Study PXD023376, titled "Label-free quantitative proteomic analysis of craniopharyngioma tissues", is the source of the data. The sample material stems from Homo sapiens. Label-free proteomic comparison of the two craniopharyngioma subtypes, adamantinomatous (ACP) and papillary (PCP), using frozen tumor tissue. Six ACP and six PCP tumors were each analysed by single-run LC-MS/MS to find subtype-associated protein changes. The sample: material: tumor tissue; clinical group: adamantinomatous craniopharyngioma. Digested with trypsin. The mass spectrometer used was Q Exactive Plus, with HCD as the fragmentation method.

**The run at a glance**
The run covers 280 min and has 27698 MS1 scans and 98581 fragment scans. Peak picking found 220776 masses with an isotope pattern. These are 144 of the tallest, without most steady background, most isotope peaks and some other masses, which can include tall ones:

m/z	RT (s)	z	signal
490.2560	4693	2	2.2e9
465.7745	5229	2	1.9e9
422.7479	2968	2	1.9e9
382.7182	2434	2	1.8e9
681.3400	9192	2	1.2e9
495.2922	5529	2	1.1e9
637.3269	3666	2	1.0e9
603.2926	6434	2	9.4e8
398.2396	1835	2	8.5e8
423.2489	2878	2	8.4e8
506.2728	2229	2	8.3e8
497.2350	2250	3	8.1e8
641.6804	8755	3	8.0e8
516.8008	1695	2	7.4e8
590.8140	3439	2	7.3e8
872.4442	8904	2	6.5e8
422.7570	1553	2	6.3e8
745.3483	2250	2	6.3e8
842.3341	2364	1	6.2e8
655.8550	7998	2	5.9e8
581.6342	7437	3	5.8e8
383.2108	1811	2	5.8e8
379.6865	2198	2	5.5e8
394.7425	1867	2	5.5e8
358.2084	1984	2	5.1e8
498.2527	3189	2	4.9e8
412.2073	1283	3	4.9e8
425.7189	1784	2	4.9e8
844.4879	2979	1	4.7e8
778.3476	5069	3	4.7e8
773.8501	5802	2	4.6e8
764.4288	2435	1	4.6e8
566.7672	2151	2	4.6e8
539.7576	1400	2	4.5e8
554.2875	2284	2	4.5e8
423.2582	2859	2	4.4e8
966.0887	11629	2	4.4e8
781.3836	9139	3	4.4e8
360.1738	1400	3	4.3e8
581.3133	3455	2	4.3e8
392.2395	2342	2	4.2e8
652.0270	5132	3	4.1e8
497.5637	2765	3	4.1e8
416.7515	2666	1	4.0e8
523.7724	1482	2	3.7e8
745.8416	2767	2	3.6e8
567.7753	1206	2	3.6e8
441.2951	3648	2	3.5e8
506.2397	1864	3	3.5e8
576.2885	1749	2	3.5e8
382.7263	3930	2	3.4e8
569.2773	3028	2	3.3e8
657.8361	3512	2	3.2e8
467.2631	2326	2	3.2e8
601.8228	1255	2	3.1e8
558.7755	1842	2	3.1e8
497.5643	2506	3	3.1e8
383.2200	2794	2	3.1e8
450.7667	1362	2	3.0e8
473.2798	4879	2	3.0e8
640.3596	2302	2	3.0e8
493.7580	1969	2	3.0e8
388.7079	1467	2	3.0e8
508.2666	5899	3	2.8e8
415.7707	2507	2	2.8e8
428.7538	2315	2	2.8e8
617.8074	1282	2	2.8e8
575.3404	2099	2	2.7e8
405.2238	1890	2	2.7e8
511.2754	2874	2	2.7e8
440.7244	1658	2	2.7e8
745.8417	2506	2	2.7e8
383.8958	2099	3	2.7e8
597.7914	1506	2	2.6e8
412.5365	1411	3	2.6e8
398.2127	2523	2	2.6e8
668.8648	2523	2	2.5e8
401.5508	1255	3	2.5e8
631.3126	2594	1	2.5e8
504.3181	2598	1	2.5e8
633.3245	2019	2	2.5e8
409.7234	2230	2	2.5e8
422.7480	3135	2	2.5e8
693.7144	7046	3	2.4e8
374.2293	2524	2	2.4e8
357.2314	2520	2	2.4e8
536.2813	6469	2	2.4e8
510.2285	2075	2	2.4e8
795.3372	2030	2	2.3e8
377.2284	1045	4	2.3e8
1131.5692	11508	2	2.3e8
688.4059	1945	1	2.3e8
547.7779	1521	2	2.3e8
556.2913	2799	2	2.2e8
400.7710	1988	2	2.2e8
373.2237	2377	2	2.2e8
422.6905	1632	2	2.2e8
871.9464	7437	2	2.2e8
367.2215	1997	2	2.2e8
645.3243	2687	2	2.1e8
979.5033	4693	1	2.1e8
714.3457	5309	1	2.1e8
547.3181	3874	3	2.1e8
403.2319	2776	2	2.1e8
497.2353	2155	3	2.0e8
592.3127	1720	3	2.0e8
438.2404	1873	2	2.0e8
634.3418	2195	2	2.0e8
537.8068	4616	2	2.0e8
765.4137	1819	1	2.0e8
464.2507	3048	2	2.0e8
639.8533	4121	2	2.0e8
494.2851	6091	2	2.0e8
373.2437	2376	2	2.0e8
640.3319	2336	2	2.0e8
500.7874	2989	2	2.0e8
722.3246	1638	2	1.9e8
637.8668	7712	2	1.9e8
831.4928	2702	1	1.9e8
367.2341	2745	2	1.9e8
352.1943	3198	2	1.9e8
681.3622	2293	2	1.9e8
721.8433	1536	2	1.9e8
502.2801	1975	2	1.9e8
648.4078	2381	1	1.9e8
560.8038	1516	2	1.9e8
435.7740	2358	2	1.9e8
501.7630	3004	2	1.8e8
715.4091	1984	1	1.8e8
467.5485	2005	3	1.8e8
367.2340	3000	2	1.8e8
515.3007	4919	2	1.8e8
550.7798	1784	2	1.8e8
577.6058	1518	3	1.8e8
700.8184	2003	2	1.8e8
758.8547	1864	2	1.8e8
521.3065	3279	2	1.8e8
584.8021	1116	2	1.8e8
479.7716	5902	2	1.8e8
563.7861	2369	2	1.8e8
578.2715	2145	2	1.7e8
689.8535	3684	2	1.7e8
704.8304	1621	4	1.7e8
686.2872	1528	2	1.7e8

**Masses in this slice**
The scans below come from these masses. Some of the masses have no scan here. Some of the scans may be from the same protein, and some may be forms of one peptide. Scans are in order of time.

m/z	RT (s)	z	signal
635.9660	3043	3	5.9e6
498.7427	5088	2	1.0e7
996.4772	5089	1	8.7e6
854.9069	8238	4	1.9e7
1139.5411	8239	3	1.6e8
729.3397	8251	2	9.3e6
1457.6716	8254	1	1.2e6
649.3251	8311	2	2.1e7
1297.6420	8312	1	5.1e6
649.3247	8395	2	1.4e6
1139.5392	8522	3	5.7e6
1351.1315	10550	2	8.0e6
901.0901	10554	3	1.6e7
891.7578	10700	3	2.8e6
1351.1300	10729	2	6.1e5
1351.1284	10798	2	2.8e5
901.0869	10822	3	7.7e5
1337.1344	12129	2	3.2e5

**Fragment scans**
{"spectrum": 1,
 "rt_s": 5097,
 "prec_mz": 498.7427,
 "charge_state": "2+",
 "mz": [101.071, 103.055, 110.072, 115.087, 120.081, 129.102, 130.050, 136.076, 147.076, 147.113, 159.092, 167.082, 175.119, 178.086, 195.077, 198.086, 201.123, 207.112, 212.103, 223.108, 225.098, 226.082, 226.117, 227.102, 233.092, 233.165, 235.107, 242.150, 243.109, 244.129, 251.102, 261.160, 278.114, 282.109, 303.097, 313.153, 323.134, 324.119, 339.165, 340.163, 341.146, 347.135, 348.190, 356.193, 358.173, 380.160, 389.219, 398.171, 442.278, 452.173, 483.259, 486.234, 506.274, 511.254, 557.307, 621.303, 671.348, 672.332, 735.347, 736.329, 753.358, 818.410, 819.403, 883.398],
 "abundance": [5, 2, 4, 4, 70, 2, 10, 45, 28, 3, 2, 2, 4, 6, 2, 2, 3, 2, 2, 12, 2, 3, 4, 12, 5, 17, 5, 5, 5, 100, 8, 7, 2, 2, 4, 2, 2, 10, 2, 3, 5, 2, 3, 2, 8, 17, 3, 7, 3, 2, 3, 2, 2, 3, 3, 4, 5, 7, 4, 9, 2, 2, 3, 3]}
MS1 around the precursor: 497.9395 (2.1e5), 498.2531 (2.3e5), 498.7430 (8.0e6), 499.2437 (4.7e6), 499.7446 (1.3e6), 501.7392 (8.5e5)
Likeliest peptide: YSFLQNPQ
Probability: 99%
From: Somatotropin (GH1, P01241) (or a close relative)
Ions assigned: 147.08 is y1; 244.13 is y2; 358.17 is y3; 486.23 is y4; 251.10 is b2; 398.17 is b3; 511.25 is b4; 753.36 is b6; 130.05 is y1-NH3; 226.12 is y2-H2O; 227.10 is y2-NH3; 340.16 is y3-H2O; 341.15 is y3-NH3; 233.09 is b2-H2O; 380.16 is b3-H2O; 621.30 is b5-H2O; 735.35 is b6-H2O; 736.33 is b6-NH3; 223.11 is a2; 483.26 is a4; 207.11 is int. SF-CO; 212.10 is int. NP; 233.17 is int. FL-CO; 235.11 is int. SF; 242.15 is int. LQ; 243.11 is int. QN; 261.16 is int. FL; 348.19 is int. SFL; 356.19 is int. LQN; 389.22 is int. FLQ; 101.07 is immonium Q; 120.08 is immonium F; 136.08 is immonium Y

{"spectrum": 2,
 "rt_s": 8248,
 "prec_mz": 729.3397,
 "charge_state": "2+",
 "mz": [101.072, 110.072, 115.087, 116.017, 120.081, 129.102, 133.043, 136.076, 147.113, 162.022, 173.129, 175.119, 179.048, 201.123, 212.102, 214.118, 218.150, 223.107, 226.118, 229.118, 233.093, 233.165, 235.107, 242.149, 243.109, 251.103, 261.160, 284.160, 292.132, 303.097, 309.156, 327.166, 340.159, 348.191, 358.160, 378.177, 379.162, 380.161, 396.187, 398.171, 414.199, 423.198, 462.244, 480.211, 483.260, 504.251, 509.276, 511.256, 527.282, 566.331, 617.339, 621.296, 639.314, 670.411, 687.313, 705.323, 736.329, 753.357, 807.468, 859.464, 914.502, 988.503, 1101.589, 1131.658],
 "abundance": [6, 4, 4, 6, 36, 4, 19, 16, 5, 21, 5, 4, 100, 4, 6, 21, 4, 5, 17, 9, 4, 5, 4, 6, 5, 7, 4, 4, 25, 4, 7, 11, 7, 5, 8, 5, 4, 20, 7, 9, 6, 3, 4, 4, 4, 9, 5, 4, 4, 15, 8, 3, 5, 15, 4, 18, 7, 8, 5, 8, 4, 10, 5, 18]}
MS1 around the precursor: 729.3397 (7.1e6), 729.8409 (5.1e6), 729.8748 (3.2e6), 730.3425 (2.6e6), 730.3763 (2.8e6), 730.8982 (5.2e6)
Against scan 1, this peptide measures about 461.19 Da heavier. Shared peaks include that scan's b2, b3, b4 and b6. Shifted by that mass: that scan's y2 to 705.32 (y6 here).
Likeliest peptide: YSFLQNPQTSLC[Carbamidomethyl]
Probability: 99%
From: Somatotropin (GH1, P01241) (or a close relative)
Ions assigned: 179.05 is y1; 292.13 is y2; 379.16 is y3; 480.21 is y4; 705.32 is y6; 251.10 is b2; 398.17 is b3; 511.26 is b4; 639.31 is b5; 753.36 is b6; 687.31 is y6-H2O; 233.09 is b2-H2O; 380.16 is b3-H2O; 621.30 is b5-H2O; 736.33 is b6-NH3; 223.11 is a2; 483.26 is a4; 173.13 is int. SL-CO; 201.12 is int. SL; 212.10 is int. NP; 226.12 is int. PQ; 233.17 is int. FL-CO; 235.11 is int. SF; 242.15 is int. LQ; 243.11 is int. QN; 261.16 is int. FL; 309.16 is int. PQT-H2O; 327.17 is int. PQT; 340.16 is int. QNP; 348.19 is int. SFL; 414.20 is int. PQTS; 527.28 is int. PQTSL; 101.07 is immonium Q; 120.08 is immonium F; 133.04 is immonium C(cam); 136.08 is immonium Y

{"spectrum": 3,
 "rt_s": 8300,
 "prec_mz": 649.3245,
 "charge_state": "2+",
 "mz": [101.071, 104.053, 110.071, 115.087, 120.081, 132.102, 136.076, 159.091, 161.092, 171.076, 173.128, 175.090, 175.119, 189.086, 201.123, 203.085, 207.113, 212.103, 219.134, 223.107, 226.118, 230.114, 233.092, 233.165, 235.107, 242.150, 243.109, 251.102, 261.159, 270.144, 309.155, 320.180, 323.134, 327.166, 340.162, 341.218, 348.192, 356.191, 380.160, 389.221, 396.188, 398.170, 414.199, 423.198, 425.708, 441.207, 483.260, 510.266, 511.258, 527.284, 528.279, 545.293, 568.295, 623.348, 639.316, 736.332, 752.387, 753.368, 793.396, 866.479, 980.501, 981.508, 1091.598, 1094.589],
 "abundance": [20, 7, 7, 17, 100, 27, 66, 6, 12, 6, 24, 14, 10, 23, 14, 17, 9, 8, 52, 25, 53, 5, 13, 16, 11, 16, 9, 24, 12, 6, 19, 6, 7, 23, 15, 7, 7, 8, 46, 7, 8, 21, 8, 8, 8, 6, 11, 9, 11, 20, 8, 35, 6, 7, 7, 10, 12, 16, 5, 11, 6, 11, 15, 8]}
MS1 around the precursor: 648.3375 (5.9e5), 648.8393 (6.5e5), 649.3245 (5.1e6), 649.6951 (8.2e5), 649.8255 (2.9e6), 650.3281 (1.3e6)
Against scan 2, the neutral mass is about 160.03 Da lighter. Recurring here: scan 2's b2, b3, b4, b5 and b6. Shifted by that mass: that scan's y2 to 132.10 (y1 here), y3 to 219.13 (y2 here), y4 to 320.18 (y3 here), y6 to 545.29 (y5 here).
Likeliest peptide: YSFLQNPQTSL
Probability: 99%
From: Somatotropin (GH1, P01241) (or a close relative)
Ions assigned: 132.10 is y1; 219.13 is y2; 320.18 is y3; 545.29 is y5; 251.10 is b2; 398.17 is b3; 511.26 is b4; 639.32 is b5; 753.37 is b6; 201.12 is y2-H2O; 527.28 is y5-H2O; 233.09 is b2-H2O; 380.16 is b3-H2O; 736.33 is b6-NH3; 223.11 is a2; 483.26 is a4; 161.09 is int. TS-CO; 171.08 is int. TS-H2O; 189.09 is int. TS; 207.11 is int. SF-CO; 212.10 is int. NP; 226.12 is int. PQ; 230.11 is int. QT; 233.17 is int. FL-CO; 235.11 is int. SF; 242.15 is int. LQ; 243.11 is int. QN; 261.16 is int. FL; 309.16 is int. PQT-H2O; 327.17 is int. PQT; 340.16 is int. QNP; 348.19 is int. SFL; 356.19 is int. LQN; 389.22 is int. FLQ; 414.20 is int. PQTS; 441.21 is int. NPQT; 101.07 is immonium Q; 120.08 is immonium F; 136.08 is immonium Y

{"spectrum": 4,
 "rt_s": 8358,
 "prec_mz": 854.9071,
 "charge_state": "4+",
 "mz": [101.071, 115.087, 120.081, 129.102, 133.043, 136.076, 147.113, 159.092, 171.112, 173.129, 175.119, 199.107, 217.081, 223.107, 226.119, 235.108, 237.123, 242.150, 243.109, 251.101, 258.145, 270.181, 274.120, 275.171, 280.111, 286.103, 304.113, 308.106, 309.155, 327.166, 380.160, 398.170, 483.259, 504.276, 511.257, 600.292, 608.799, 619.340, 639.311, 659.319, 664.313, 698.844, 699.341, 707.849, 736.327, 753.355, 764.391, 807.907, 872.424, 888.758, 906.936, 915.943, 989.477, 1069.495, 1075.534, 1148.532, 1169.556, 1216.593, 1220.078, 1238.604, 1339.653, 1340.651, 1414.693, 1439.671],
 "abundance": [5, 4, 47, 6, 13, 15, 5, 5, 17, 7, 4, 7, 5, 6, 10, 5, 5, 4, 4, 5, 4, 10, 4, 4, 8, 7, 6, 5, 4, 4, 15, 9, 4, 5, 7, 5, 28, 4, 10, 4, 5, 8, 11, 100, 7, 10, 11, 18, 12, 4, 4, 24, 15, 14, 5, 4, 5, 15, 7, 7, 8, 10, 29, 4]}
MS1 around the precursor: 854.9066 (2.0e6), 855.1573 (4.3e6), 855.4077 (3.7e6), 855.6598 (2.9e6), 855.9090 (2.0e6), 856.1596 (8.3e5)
Relative to scan 2, the neutral mass is about 1958.93 Da heavier. The peaks in common include that scan's b2, b3, b4, b5 and b6.
Likeliest peptide: YSFLQNPQTSLC[Carbamidomethyl]FSESIPTPSNREETQQK
Probability: 99%
From: Somatotropin (GH1, P01241)
Ions assigned: 147.11 is y1; 275.17 is y2; 504.28 is y4; 1216.59 is y10; 608.80 is y10^2; 659.32 is y11^2; 1414.69 is y12; 707.85 is y12^2; 764.39 is y13^2; 807.91 is y14^2; 872.42 is y15^2; 915.94 is y16^2; 989.48 is y17^2; 1069.50 is y18^2; 1169.56 is y20^2; 1220.08 is y21^2; 888.76 is y23^3; 251.10 is b2; 398.17 is b3; 511.26 is b4; 639.31 is b5; 753.36 is b6; 1439.67 is b12; 129.10 is y1-H2O; 258.15 is y2-NH3; 600.29 is y10-NH3^2; 698.84 is y12-H2O^2; 699.34 is y12-NH3^2; 906.94 is y16-H2O^2; 380.16 is b3-H2O; 736.33 is b6-NH3; 1148.53 is b10-H2O; 223.11 is a2; 483.26 is a4; 171.11 is int. PT-CO; 199.11 is int. PT; 217.08 is int. SE; 226.12 is int. PQ; 235.11 is int. SF; 242.15 is int. LQ; 243.11 is int. QN; 274.12 is int. LC[Carbamidomethyl]; 280.11 is int. C[Carbamidomethyl]F-CO; 286.10 is int. SES-H2O; 304.11 is int. SES; 308.11 is int. C[Carbamidomethyl]F; 309.16 is int. PQT-H2O; 327.17 is int. PQT; 101.07 is immonium Q; 120.08 is immonium F; 133.04 is immonium C(cam); 136.08 is immonium Y

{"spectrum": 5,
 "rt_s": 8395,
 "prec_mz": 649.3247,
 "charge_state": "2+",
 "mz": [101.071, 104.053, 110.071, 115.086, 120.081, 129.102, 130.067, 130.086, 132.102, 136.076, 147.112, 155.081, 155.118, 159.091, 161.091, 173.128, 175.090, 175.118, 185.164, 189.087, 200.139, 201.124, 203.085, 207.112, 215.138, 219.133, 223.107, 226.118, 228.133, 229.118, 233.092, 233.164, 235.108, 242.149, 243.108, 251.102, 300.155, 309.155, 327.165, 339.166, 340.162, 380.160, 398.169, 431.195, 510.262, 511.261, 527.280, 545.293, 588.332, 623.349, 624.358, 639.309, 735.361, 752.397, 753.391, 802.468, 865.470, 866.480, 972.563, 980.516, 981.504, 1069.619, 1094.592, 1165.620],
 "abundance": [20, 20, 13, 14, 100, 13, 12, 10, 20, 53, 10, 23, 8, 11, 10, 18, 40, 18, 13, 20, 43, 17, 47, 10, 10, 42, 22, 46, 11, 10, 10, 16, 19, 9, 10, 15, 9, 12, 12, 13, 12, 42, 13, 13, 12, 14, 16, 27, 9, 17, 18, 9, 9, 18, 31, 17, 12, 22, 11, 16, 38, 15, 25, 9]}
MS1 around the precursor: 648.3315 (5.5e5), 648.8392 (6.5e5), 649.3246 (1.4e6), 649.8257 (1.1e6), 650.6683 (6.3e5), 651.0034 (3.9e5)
The same precursor as scan 3, but 2 min later. Shared peaks include that scan's b2, b3, b5, y1, y2 and y5.
Likeliest peptide: YSFLQNPQTSL
Probability: 99%
From: Somatotropin (GH1, P01241) (or a close relative)
Ions assigned: 132.10 is y1; 219.13 is y2; 545.29 is y5; 251.10 is b2; 398.17 is b3; 639.31 is b5; 201.12 is y2-H2O; 527.28 is y5-H2O; 233.09 is b2-H2O; 380.16 is b3-H2O; 223.11 is a2; 309.16 is int. PQT-H2O; 327.17 is int. PQT; 340.16 is int. QNP; 101.07 is immonium Q; 120.08 is immonium F; 136.08 is immonium Y

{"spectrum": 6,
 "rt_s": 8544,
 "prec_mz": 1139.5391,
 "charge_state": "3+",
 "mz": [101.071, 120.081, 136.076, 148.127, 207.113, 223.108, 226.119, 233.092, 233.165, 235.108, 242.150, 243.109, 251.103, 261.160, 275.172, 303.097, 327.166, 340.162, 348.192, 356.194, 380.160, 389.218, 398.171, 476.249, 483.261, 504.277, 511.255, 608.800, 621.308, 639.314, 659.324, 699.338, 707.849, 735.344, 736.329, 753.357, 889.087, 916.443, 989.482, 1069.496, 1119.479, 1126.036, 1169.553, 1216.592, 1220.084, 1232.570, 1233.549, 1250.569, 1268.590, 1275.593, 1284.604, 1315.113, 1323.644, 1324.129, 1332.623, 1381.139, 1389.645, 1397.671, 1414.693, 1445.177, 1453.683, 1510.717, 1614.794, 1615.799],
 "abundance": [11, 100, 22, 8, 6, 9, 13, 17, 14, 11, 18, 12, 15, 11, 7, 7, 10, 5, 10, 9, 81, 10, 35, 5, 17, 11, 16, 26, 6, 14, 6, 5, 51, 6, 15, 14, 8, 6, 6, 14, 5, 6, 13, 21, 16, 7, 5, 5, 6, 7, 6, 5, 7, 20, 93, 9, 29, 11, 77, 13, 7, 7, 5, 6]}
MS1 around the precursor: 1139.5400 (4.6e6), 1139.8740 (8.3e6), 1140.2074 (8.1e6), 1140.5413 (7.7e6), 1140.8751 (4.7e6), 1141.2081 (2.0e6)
Same neutral mass as scan 4, at another charge, but 3 min later. Shared peaks include scan 4's y10^2, y11^2, y12, y12^2, y17^2, y18^2, y20^2 and y21^2.
Likeliest peptide: YSFLQNPQTSLC[Carbamidomethyl]FSESIPTPSNREETQQK
Probability: 99%
From: Somatotropin (GH1, P01241)
Ions assigned: 275.17 is y2; 504.28 is y4; 1216.59 is y10; 608.80 is y10^2; 659.32 is y11^2; 1414.69 is y12; 707.85 is y12^2; 1614.79 is y14; 989.48 is y17^2; 1069.50 is y18^2; 1126.04 is y19^2; 1169.55 is y20^2; 1220.08 is y21^2; 1332.62 is y23^2; 1389.65 is y24^2; 1453.68 is y25^2; 251.10 is b2; 398.17 is b3; 511.26 is b4; 639.31 is b5; 753.36 is b6; 1397.67 is y12-NH3; 699.34 is y12-NH3^2; 1275.59 is y22-NH3^2; 1324.13 is y23-NH3^2; 1381.14 is y24-NH3^2; 1445.18 is y25-NH3^2; 233.09 is b2-H2O; 380.16 is b3-H2O; 621.31 is b5-H2O; 735.34 is b6-H2O; 736.33 is b6-NH3; 223.11 is a2; 483.26 is a4; 207.11 is int. SF-CO; 226.12 is int. PQ; 233.17 is int. FL-CO; 235.11 is int. SF; 242.15 is int. LQ; 243.11 is int. QN; 261.16 is int. FL; 327.17 is int. PQT; 340.16 is int. QNP; 348.19 is int. SFL; 356.19 is int. LQN; 389.22 is int. FLQ; 476.25 is int. SFLQ; 101.07 is immonium Q; 120.08 is immonium F; 136.08 is immonium Y; 1615.80 is y14+i

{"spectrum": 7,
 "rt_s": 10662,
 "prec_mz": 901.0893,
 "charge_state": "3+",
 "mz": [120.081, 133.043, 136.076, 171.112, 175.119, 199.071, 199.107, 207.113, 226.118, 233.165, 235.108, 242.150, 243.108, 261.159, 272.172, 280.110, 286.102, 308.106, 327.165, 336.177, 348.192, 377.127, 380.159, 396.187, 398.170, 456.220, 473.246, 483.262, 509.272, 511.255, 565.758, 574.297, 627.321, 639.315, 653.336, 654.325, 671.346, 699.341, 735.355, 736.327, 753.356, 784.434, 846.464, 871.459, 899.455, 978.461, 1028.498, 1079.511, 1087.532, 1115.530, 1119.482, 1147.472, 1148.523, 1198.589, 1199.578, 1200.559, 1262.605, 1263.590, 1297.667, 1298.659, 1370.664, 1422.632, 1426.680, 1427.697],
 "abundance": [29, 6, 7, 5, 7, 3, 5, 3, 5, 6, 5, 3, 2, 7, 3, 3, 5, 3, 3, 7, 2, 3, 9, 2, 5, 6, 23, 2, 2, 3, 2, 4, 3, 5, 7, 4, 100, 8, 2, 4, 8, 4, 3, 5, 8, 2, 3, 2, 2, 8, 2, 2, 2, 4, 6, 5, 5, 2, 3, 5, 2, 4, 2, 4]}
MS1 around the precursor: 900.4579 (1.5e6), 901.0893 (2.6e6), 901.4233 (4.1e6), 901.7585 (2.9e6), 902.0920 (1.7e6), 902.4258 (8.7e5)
Against scan 6, the neutral mass is about 715.35 Da lighter. Recurring here: scan 6's b3, b4, b5 and b6. Shifted by that mass: that scan's y14 to 899.46 (y8 here).
Likeliest peptide: YSFLQNPQTSLC[Carbamidomethyl]FSES[Formyl]IPTPSNR
Probability: 85%
Alternative assignments: anything else [15%]
From: Somatotropin (GH1, P01241) (or a close relative)
Ions assigned: 175.12 is y1; 473.25 is y4; 574.30 is y5; 671.35 is y6; 336.18 is y6^2; 784.43 is y7; 899.46 is y8; 1028.50 is y9; 1115.53 is y10; 1262.61 is y11; 1422.63 is y12; 398.17 is b3; 511.26 is b4; 639.32 is b5; 753.36 is b6; 978.46 is b8; 1079.51 is b9; 456.22 is y4-NH3; 653.34 is y6-H2O; 654.33 is y6-NH3; 380.16 is b3-H2O; 736.33 is b6-NH3; 1148.52 is b10-H2O; 483.26 is a4; 171.11 is int. PT-CO; 199.11 is int. PT; 207.11 is int. SF-CO; 226.12 is int. PQ; 233.17 is int. FL-CO; 235.11 is int. SF; 242.15 is int. LQ; 243.11 is int. QN; 261.16 is int. FL; 280.11 is int. C[Carbamidomethyl]F-CO; 308.11 is int. C[Carbamidomethyl]F; 327.17 is int. PQT; 348.19 is int. SFL; 120.08 is immonium F; 133.04 is immonium C(cam); 136.08 is immonium Y

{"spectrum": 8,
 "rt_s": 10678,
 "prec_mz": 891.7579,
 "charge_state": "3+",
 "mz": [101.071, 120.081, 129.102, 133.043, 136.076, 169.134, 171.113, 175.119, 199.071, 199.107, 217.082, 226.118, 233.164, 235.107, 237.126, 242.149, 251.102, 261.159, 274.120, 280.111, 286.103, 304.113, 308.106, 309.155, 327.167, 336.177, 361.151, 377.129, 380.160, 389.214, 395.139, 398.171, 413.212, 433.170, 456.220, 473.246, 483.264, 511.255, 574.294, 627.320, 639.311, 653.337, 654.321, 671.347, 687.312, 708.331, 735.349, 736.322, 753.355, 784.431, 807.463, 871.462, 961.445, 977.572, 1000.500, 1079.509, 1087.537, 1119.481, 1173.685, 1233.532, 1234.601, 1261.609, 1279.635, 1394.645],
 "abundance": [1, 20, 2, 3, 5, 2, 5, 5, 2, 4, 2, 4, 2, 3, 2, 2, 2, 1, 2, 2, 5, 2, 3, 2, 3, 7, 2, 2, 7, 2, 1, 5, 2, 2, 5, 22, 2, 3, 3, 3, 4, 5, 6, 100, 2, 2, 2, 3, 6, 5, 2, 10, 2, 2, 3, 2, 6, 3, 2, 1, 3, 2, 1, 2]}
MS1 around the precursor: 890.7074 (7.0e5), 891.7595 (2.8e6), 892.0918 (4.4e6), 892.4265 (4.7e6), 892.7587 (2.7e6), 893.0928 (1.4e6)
Against scan 7, this peptide measures about 27.99 Da lighter. The peaks in common include that scan's b6, b9, y1, y4, y5, y6, y6^2 and y7. Moved by the same mass: that scan's y8 to 871.46, y9 to 1000.50, y10 to 1087.54, y11 to 1234.60, y12 to 1394.65.
Likeliest peptide: YSFLQNPQTSLC[Carbamidomethyl]FSESIPTPSNR
Probability: 99%
From: Somatotropin (GH1, P01241) (or a close relative)
Ions assigned: 175.12 is y1; 473.25 is y4; 237.13 is y4^2; 574.29 is y5; 671.35 is y6; 336.18 is y6^2; 784.43 is y7; 871.46 is y8; 1000.50 is y9; 1087.54 is y10; 1234.60 is y11; 1394.65 is y12; 251.10 is b2; 398.17 is b3; 511.26 is b4; 639.31 is b5; 753.36 is b6; 1079.51 is b9; 1279.64 is b11; 456.22 is y4-NH3; 653.34 is y6-H2O; 654.32 is y6-NH3; 327.17 is y6-H2O^2; 380.16 is b3-H2O; 735.35 is b6-H2O; 736.32 is b6-NH3; 961.45 is b8-NH3; 1261.61 is b11-H2O; 171.11 is int. PT-CO; 199.07 is int. SE-H2O; 199.11 is int. PT; 217.08 is int. SE; 226.12 is int. PQ; 233.16 is int. FL-CO; 235.11 is int. SF; 242.15 is int. LQ; 261.16 is int. FL; 274.12 is int. LC[Carbamidomethyl]; 280.11 is int. C[Carbamidomethyl]F-CO; 286.10 is int. SES-H2O; 304.11 is int. SES; 308.11 is int. C[Carbamidomethyl]F; 361.15 is int. SLC[Carbamidomethyl]; 377.13 is int. C[Carbamidomethyl]FS-H2O; 395.14 is int. C[Carbamidomethyl]FS; 687.31 is int. PQTSLC[Carbamidomethyl]; 101.07 is immonium Q; 120.08 is immonium F; 133.04 is immonium C(cam); 136.08 is immonium Y

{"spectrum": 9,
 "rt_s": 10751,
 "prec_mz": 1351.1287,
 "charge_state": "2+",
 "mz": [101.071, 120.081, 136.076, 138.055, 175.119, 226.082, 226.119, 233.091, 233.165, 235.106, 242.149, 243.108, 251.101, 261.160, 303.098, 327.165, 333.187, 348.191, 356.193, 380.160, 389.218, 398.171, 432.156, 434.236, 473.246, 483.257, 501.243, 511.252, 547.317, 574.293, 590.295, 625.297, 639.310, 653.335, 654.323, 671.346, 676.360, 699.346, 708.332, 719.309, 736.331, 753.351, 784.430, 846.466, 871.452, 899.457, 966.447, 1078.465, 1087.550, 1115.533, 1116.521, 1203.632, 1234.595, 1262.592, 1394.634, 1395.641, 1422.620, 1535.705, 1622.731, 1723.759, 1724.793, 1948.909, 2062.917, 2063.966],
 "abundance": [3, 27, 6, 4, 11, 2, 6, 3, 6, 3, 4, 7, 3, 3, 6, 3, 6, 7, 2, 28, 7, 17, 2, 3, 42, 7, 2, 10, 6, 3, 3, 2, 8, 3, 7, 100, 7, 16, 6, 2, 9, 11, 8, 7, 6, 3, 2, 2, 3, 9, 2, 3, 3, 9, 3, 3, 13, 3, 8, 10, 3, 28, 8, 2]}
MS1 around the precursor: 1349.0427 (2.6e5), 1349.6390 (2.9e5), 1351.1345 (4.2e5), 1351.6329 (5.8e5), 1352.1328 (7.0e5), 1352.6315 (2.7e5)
The same neutral mass as scan 7, at another charge. A modification may sit on another residue here, which would move the fragments between the two sites. Recurring here: that scan's y1, y4, y5, y6, y7, y10, y11 and y12.
Likeliest peptide: YSFLQNPQTSLC[Carbamidomethyl]FS[Formyl]ESIPTPSNR
Probability: 60%
Alternative assignments: YSFLQNPQTSLC[Carbamidomethyl]FSES[Formyl]IPTPSNR [30%]
The peaks do not settle the modification site.
From: Somatotropin (GH1, P01241) (or a close relative)
Ions assigned (best match): 175.12 is y1; 473.25 is y4; 574.29 is y5; 671.35 is y6; 784.43 is y7; 871.45 is y8; 1115.53 is y10; 1262.59 is y11; 1422.62 is y12; 1535.71 is y13; 1622.73 is y14; 1723.76 is y15; 1948.91 is y17; 2062.92 is y18; 251.10 is b2; 398.17 is b3; 511.25 is b4; 639.31 is b5; 753.35 is b6; 653.34 is y6-H2O; 654.32 is y6-NH3; 966.45 is y17-NH3^2; 233.09 is b2-H2O; 380.16 is b3-H2O; 736.33 is b6-NH3; 483.26 is a4; 226.12 is int. PQ; 233.17 is int. FL-CO; 235.11 is int. SF; 242.15 is int. LQ; 243.11 is int. QN; 261.16 is int. FL; 327.17 is int. PQT; 348.19 is int. SFL; 356.19 is int. LQN; 389.22 is int. FLQ; 101.07 is immonium Q; 120.08 is immonium F; 136.08 is immonium Y

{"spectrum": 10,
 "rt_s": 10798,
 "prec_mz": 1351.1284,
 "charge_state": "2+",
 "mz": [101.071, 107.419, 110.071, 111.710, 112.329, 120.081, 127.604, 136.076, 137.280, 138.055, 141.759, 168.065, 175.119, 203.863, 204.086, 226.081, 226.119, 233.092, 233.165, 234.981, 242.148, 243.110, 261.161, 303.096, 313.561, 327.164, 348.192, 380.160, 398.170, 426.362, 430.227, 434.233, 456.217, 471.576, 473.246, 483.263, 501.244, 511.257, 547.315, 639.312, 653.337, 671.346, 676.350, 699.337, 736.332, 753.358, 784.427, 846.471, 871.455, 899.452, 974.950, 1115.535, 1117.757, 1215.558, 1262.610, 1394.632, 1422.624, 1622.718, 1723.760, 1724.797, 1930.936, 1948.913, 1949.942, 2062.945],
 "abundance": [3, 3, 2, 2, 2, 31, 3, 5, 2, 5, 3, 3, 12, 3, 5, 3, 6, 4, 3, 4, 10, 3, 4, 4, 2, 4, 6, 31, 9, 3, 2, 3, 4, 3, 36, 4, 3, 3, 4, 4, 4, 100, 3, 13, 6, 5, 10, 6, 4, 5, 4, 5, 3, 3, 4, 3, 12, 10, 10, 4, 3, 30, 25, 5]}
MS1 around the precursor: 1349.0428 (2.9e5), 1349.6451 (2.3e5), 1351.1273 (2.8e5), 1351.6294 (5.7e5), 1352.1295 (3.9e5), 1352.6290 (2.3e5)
The same neutral mass as scan 7, in a different charge state, but 2 min later. Shared peaks include that scan's y1, y4, y6, y7, y8, y10, y11 and y12.
Likeliest peptide: YSFLQNPQTSLC[Carbamidomethyl]FSES[Formyl]IPTPSNR
Probability: 50%
Alternative assignments: YSFLQNPQTSLC[Carbamidomethyl]FS[Formyl]ESIPTPSNR [35%]
The peaks do not settle the modification site.
From: Somatotropin (GH1, P01241) (or a close relative)
Ions assigned (best match): 175.12 is y1; 473.25 is y4; 671.35 is y6; 784.43 is y7; 899.45 is y8; 1115.54 is y10; 1262.61 is y11; 1422.62 is y12; 1622.72 is y14; 1948.91 is y17; 974.95 is y17^2; 2062.95 is y18; 398.17 is b3; 511.26 is b4; 639.31 is b5; 753.36 is b6; 456.22 is y4-NH3; 653.34 is y6-H2O; 233.09 is b2-H2O; 380.16 is b3-H2O; 736.33 is b6-NH3; 483.26 is a4; 226.12 is int. PQ; 233.17 is int. FL-CO; 242.15 is int. LQ; 243.11 is int. QN; 261.16 is int. FL; 327.16 is int. PQT; 348.19 is int. SFL; 430.23 is int. QTSL; 101.07 is immonium Q; 120.08 is immonium F; 136.08 is immonium Y

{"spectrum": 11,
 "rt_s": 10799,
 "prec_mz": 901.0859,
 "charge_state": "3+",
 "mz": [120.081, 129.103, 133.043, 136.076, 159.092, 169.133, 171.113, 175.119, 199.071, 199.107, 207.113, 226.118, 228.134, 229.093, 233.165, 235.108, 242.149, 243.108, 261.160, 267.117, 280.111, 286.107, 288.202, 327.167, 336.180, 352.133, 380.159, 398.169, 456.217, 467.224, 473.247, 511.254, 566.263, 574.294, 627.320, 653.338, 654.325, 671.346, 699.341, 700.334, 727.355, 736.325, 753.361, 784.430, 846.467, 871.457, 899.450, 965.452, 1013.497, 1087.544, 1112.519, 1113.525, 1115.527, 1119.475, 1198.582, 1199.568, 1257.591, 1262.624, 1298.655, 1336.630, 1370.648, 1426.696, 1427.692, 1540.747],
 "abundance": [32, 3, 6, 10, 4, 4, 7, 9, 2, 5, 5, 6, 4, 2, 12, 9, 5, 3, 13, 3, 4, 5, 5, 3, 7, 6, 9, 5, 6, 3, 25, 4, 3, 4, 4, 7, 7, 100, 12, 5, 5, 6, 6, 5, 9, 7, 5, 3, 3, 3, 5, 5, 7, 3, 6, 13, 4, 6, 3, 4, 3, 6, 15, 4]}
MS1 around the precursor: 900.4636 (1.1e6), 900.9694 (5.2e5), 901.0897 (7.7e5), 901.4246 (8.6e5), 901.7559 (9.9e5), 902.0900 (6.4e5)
Likeliest peptide: YSFLQNPQTSLC[Carbamidomethyl]FS[Formyl]ESIPTPSNR
Probability: 45%
Alternative assignments: YSFLQNPQTSLC[Carbamidomethyl]FSES[Formyl]IPTPSNR [35%]; anything else [20%]
The peaks do not settle the modification site.
From: Somatotropin (GH1, P01241) (or a close relative)
Ions assigned (best match): 175.12 is y1; 473.25 is y4; 574.29 is y5; 671.35 is y6; 336.18 is y6^2; 784.43 is y7; 871.46 is y8; 1115.53 is y10; 1262.62 is y11; 398.17 is b3; 511.25 is b4; 753.36 is b6; 456.22 is y4-NH3; 653.34 is y6-H2O; 654.33 is y6-NH3; 327.17 is y6-H2O^2; 380.16 is b3-H2O; 736.33 is b6-NH3; 171.11 is int. PT-CO; 199.11 is int. PT; 207.11 is int. SF-CO; 226.12 is int. PQ; 233.17 is int. FL-CO; 235.11 is int. SF; 242.15 is int. LQ; 243.11 is int. QN; 261.16 is int. FL; 120.08 is immonium F; 133.04 is immonium C(cam); 136.08 is immonium Y

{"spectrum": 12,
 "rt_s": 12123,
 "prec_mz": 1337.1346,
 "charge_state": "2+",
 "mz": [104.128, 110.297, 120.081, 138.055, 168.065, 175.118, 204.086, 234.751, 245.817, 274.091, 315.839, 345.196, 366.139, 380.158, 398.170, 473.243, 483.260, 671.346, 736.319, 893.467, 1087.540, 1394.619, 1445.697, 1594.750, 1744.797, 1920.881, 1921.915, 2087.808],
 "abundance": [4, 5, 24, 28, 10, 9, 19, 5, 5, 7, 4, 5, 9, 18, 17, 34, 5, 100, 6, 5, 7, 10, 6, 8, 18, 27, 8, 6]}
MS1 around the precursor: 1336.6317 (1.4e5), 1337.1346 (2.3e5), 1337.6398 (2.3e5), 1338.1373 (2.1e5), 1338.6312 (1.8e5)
Same neutral mass as scan 8, at another charge, but 24 min later. The peaks in common include that scan's b3, y1, y4, y6, y10 and y12.
Likeliest peptide: YSFLQNPQTSLC[Carbamidomethyl]FSESIPTPSNR
Probability: 90%
From: Somatotropin (GH1, P01241) (or a close relative)
Ions assigned: 175.12 is y1; 473.24 is y4; 671.35 is y6; 1087.54 is y10; 1394.62 is y12; 1594.75 is y14; 1920.88 is y17; 398.17 is b3; 380.16 is b3-H2O; 736.32 is b6-NH3; 120.08 is immonium F

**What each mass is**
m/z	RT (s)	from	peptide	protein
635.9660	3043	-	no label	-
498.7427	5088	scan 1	YSFLQNPQ	GH1 (or a close relative)
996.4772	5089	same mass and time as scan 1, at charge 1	YSFLQNPQ	GH1 (or a close relative)
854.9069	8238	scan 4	YSFLQNPQTSLC[Carbamidomethyl]FSESIPTPSNREETQQK	GH1
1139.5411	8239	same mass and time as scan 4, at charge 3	YSFLQNPQTSLC[Carbamidomethyl]FSESIPTPSNREETQQK	GH1
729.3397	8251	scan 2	YSFLQNPQTSLC[Carbamidomethyl]	GH1 (or a close relative)
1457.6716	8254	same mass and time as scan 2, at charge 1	YSFLQNPQTSLC[Carbamidomethyl]	GH1 (or a close relative)
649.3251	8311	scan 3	YSFLQNPQTSL	GH1 (or a close relative)
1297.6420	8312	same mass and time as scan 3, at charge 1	YSFLQNPQTSL	GH1 (or a close relative)
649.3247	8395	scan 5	YSFLQNPQTSL	GH1 (or a close relative)
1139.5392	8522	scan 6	YSFLQNPQTSLC[Carbamidomethyl]FSESIPTPSNREETQQK	GH1
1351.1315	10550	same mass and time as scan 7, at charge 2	YSFLQNPQTSLC[Carbamidomethyl]FSES[Formyl]IPTPSNR	GH1 (or a close relative)
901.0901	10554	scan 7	YSFLQNPQTSLC[Carbamidomethyl]FSES[Formyl]IPTPSNR	GH1 (or a close relative)
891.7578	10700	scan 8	YSFLQNPQTSLC[Carbamidomethyl]FSESIPTPSNR	GH1 (or a close relative)
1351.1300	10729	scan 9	YSFLQNPQTSLC[Carbamidomethyl]FS[Formyl]ESIPTPSNR (site uncertain)	GH1 (or a close relative)
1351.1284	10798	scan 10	YSFLQNPQTSLC[Carbamidomethyl]FSES[Formyl]IPTPSNR (site uncertain)	GH1 (or a close relative)
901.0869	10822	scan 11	YSFLQNPQTSLC[Carbamidomethyl]FS[Formyl]ESIPTPSNR (site uncertain)	GH1 (or a close relative)
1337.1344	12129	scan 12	YSFLQNPQTSLC[Carbamidomethyl]FSESIPTPSNR	GH1 (or a close relative)

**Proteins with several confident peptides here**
- Scans 1, 2, 3, 4, 5, 6, 7, 8, 9, 10, 11 and 12: 5 peptides of Somatotropin (GH1, P01241). These scans cover residues 68-96 of its 217 residues. 4 of the peptides could also come from a close relative.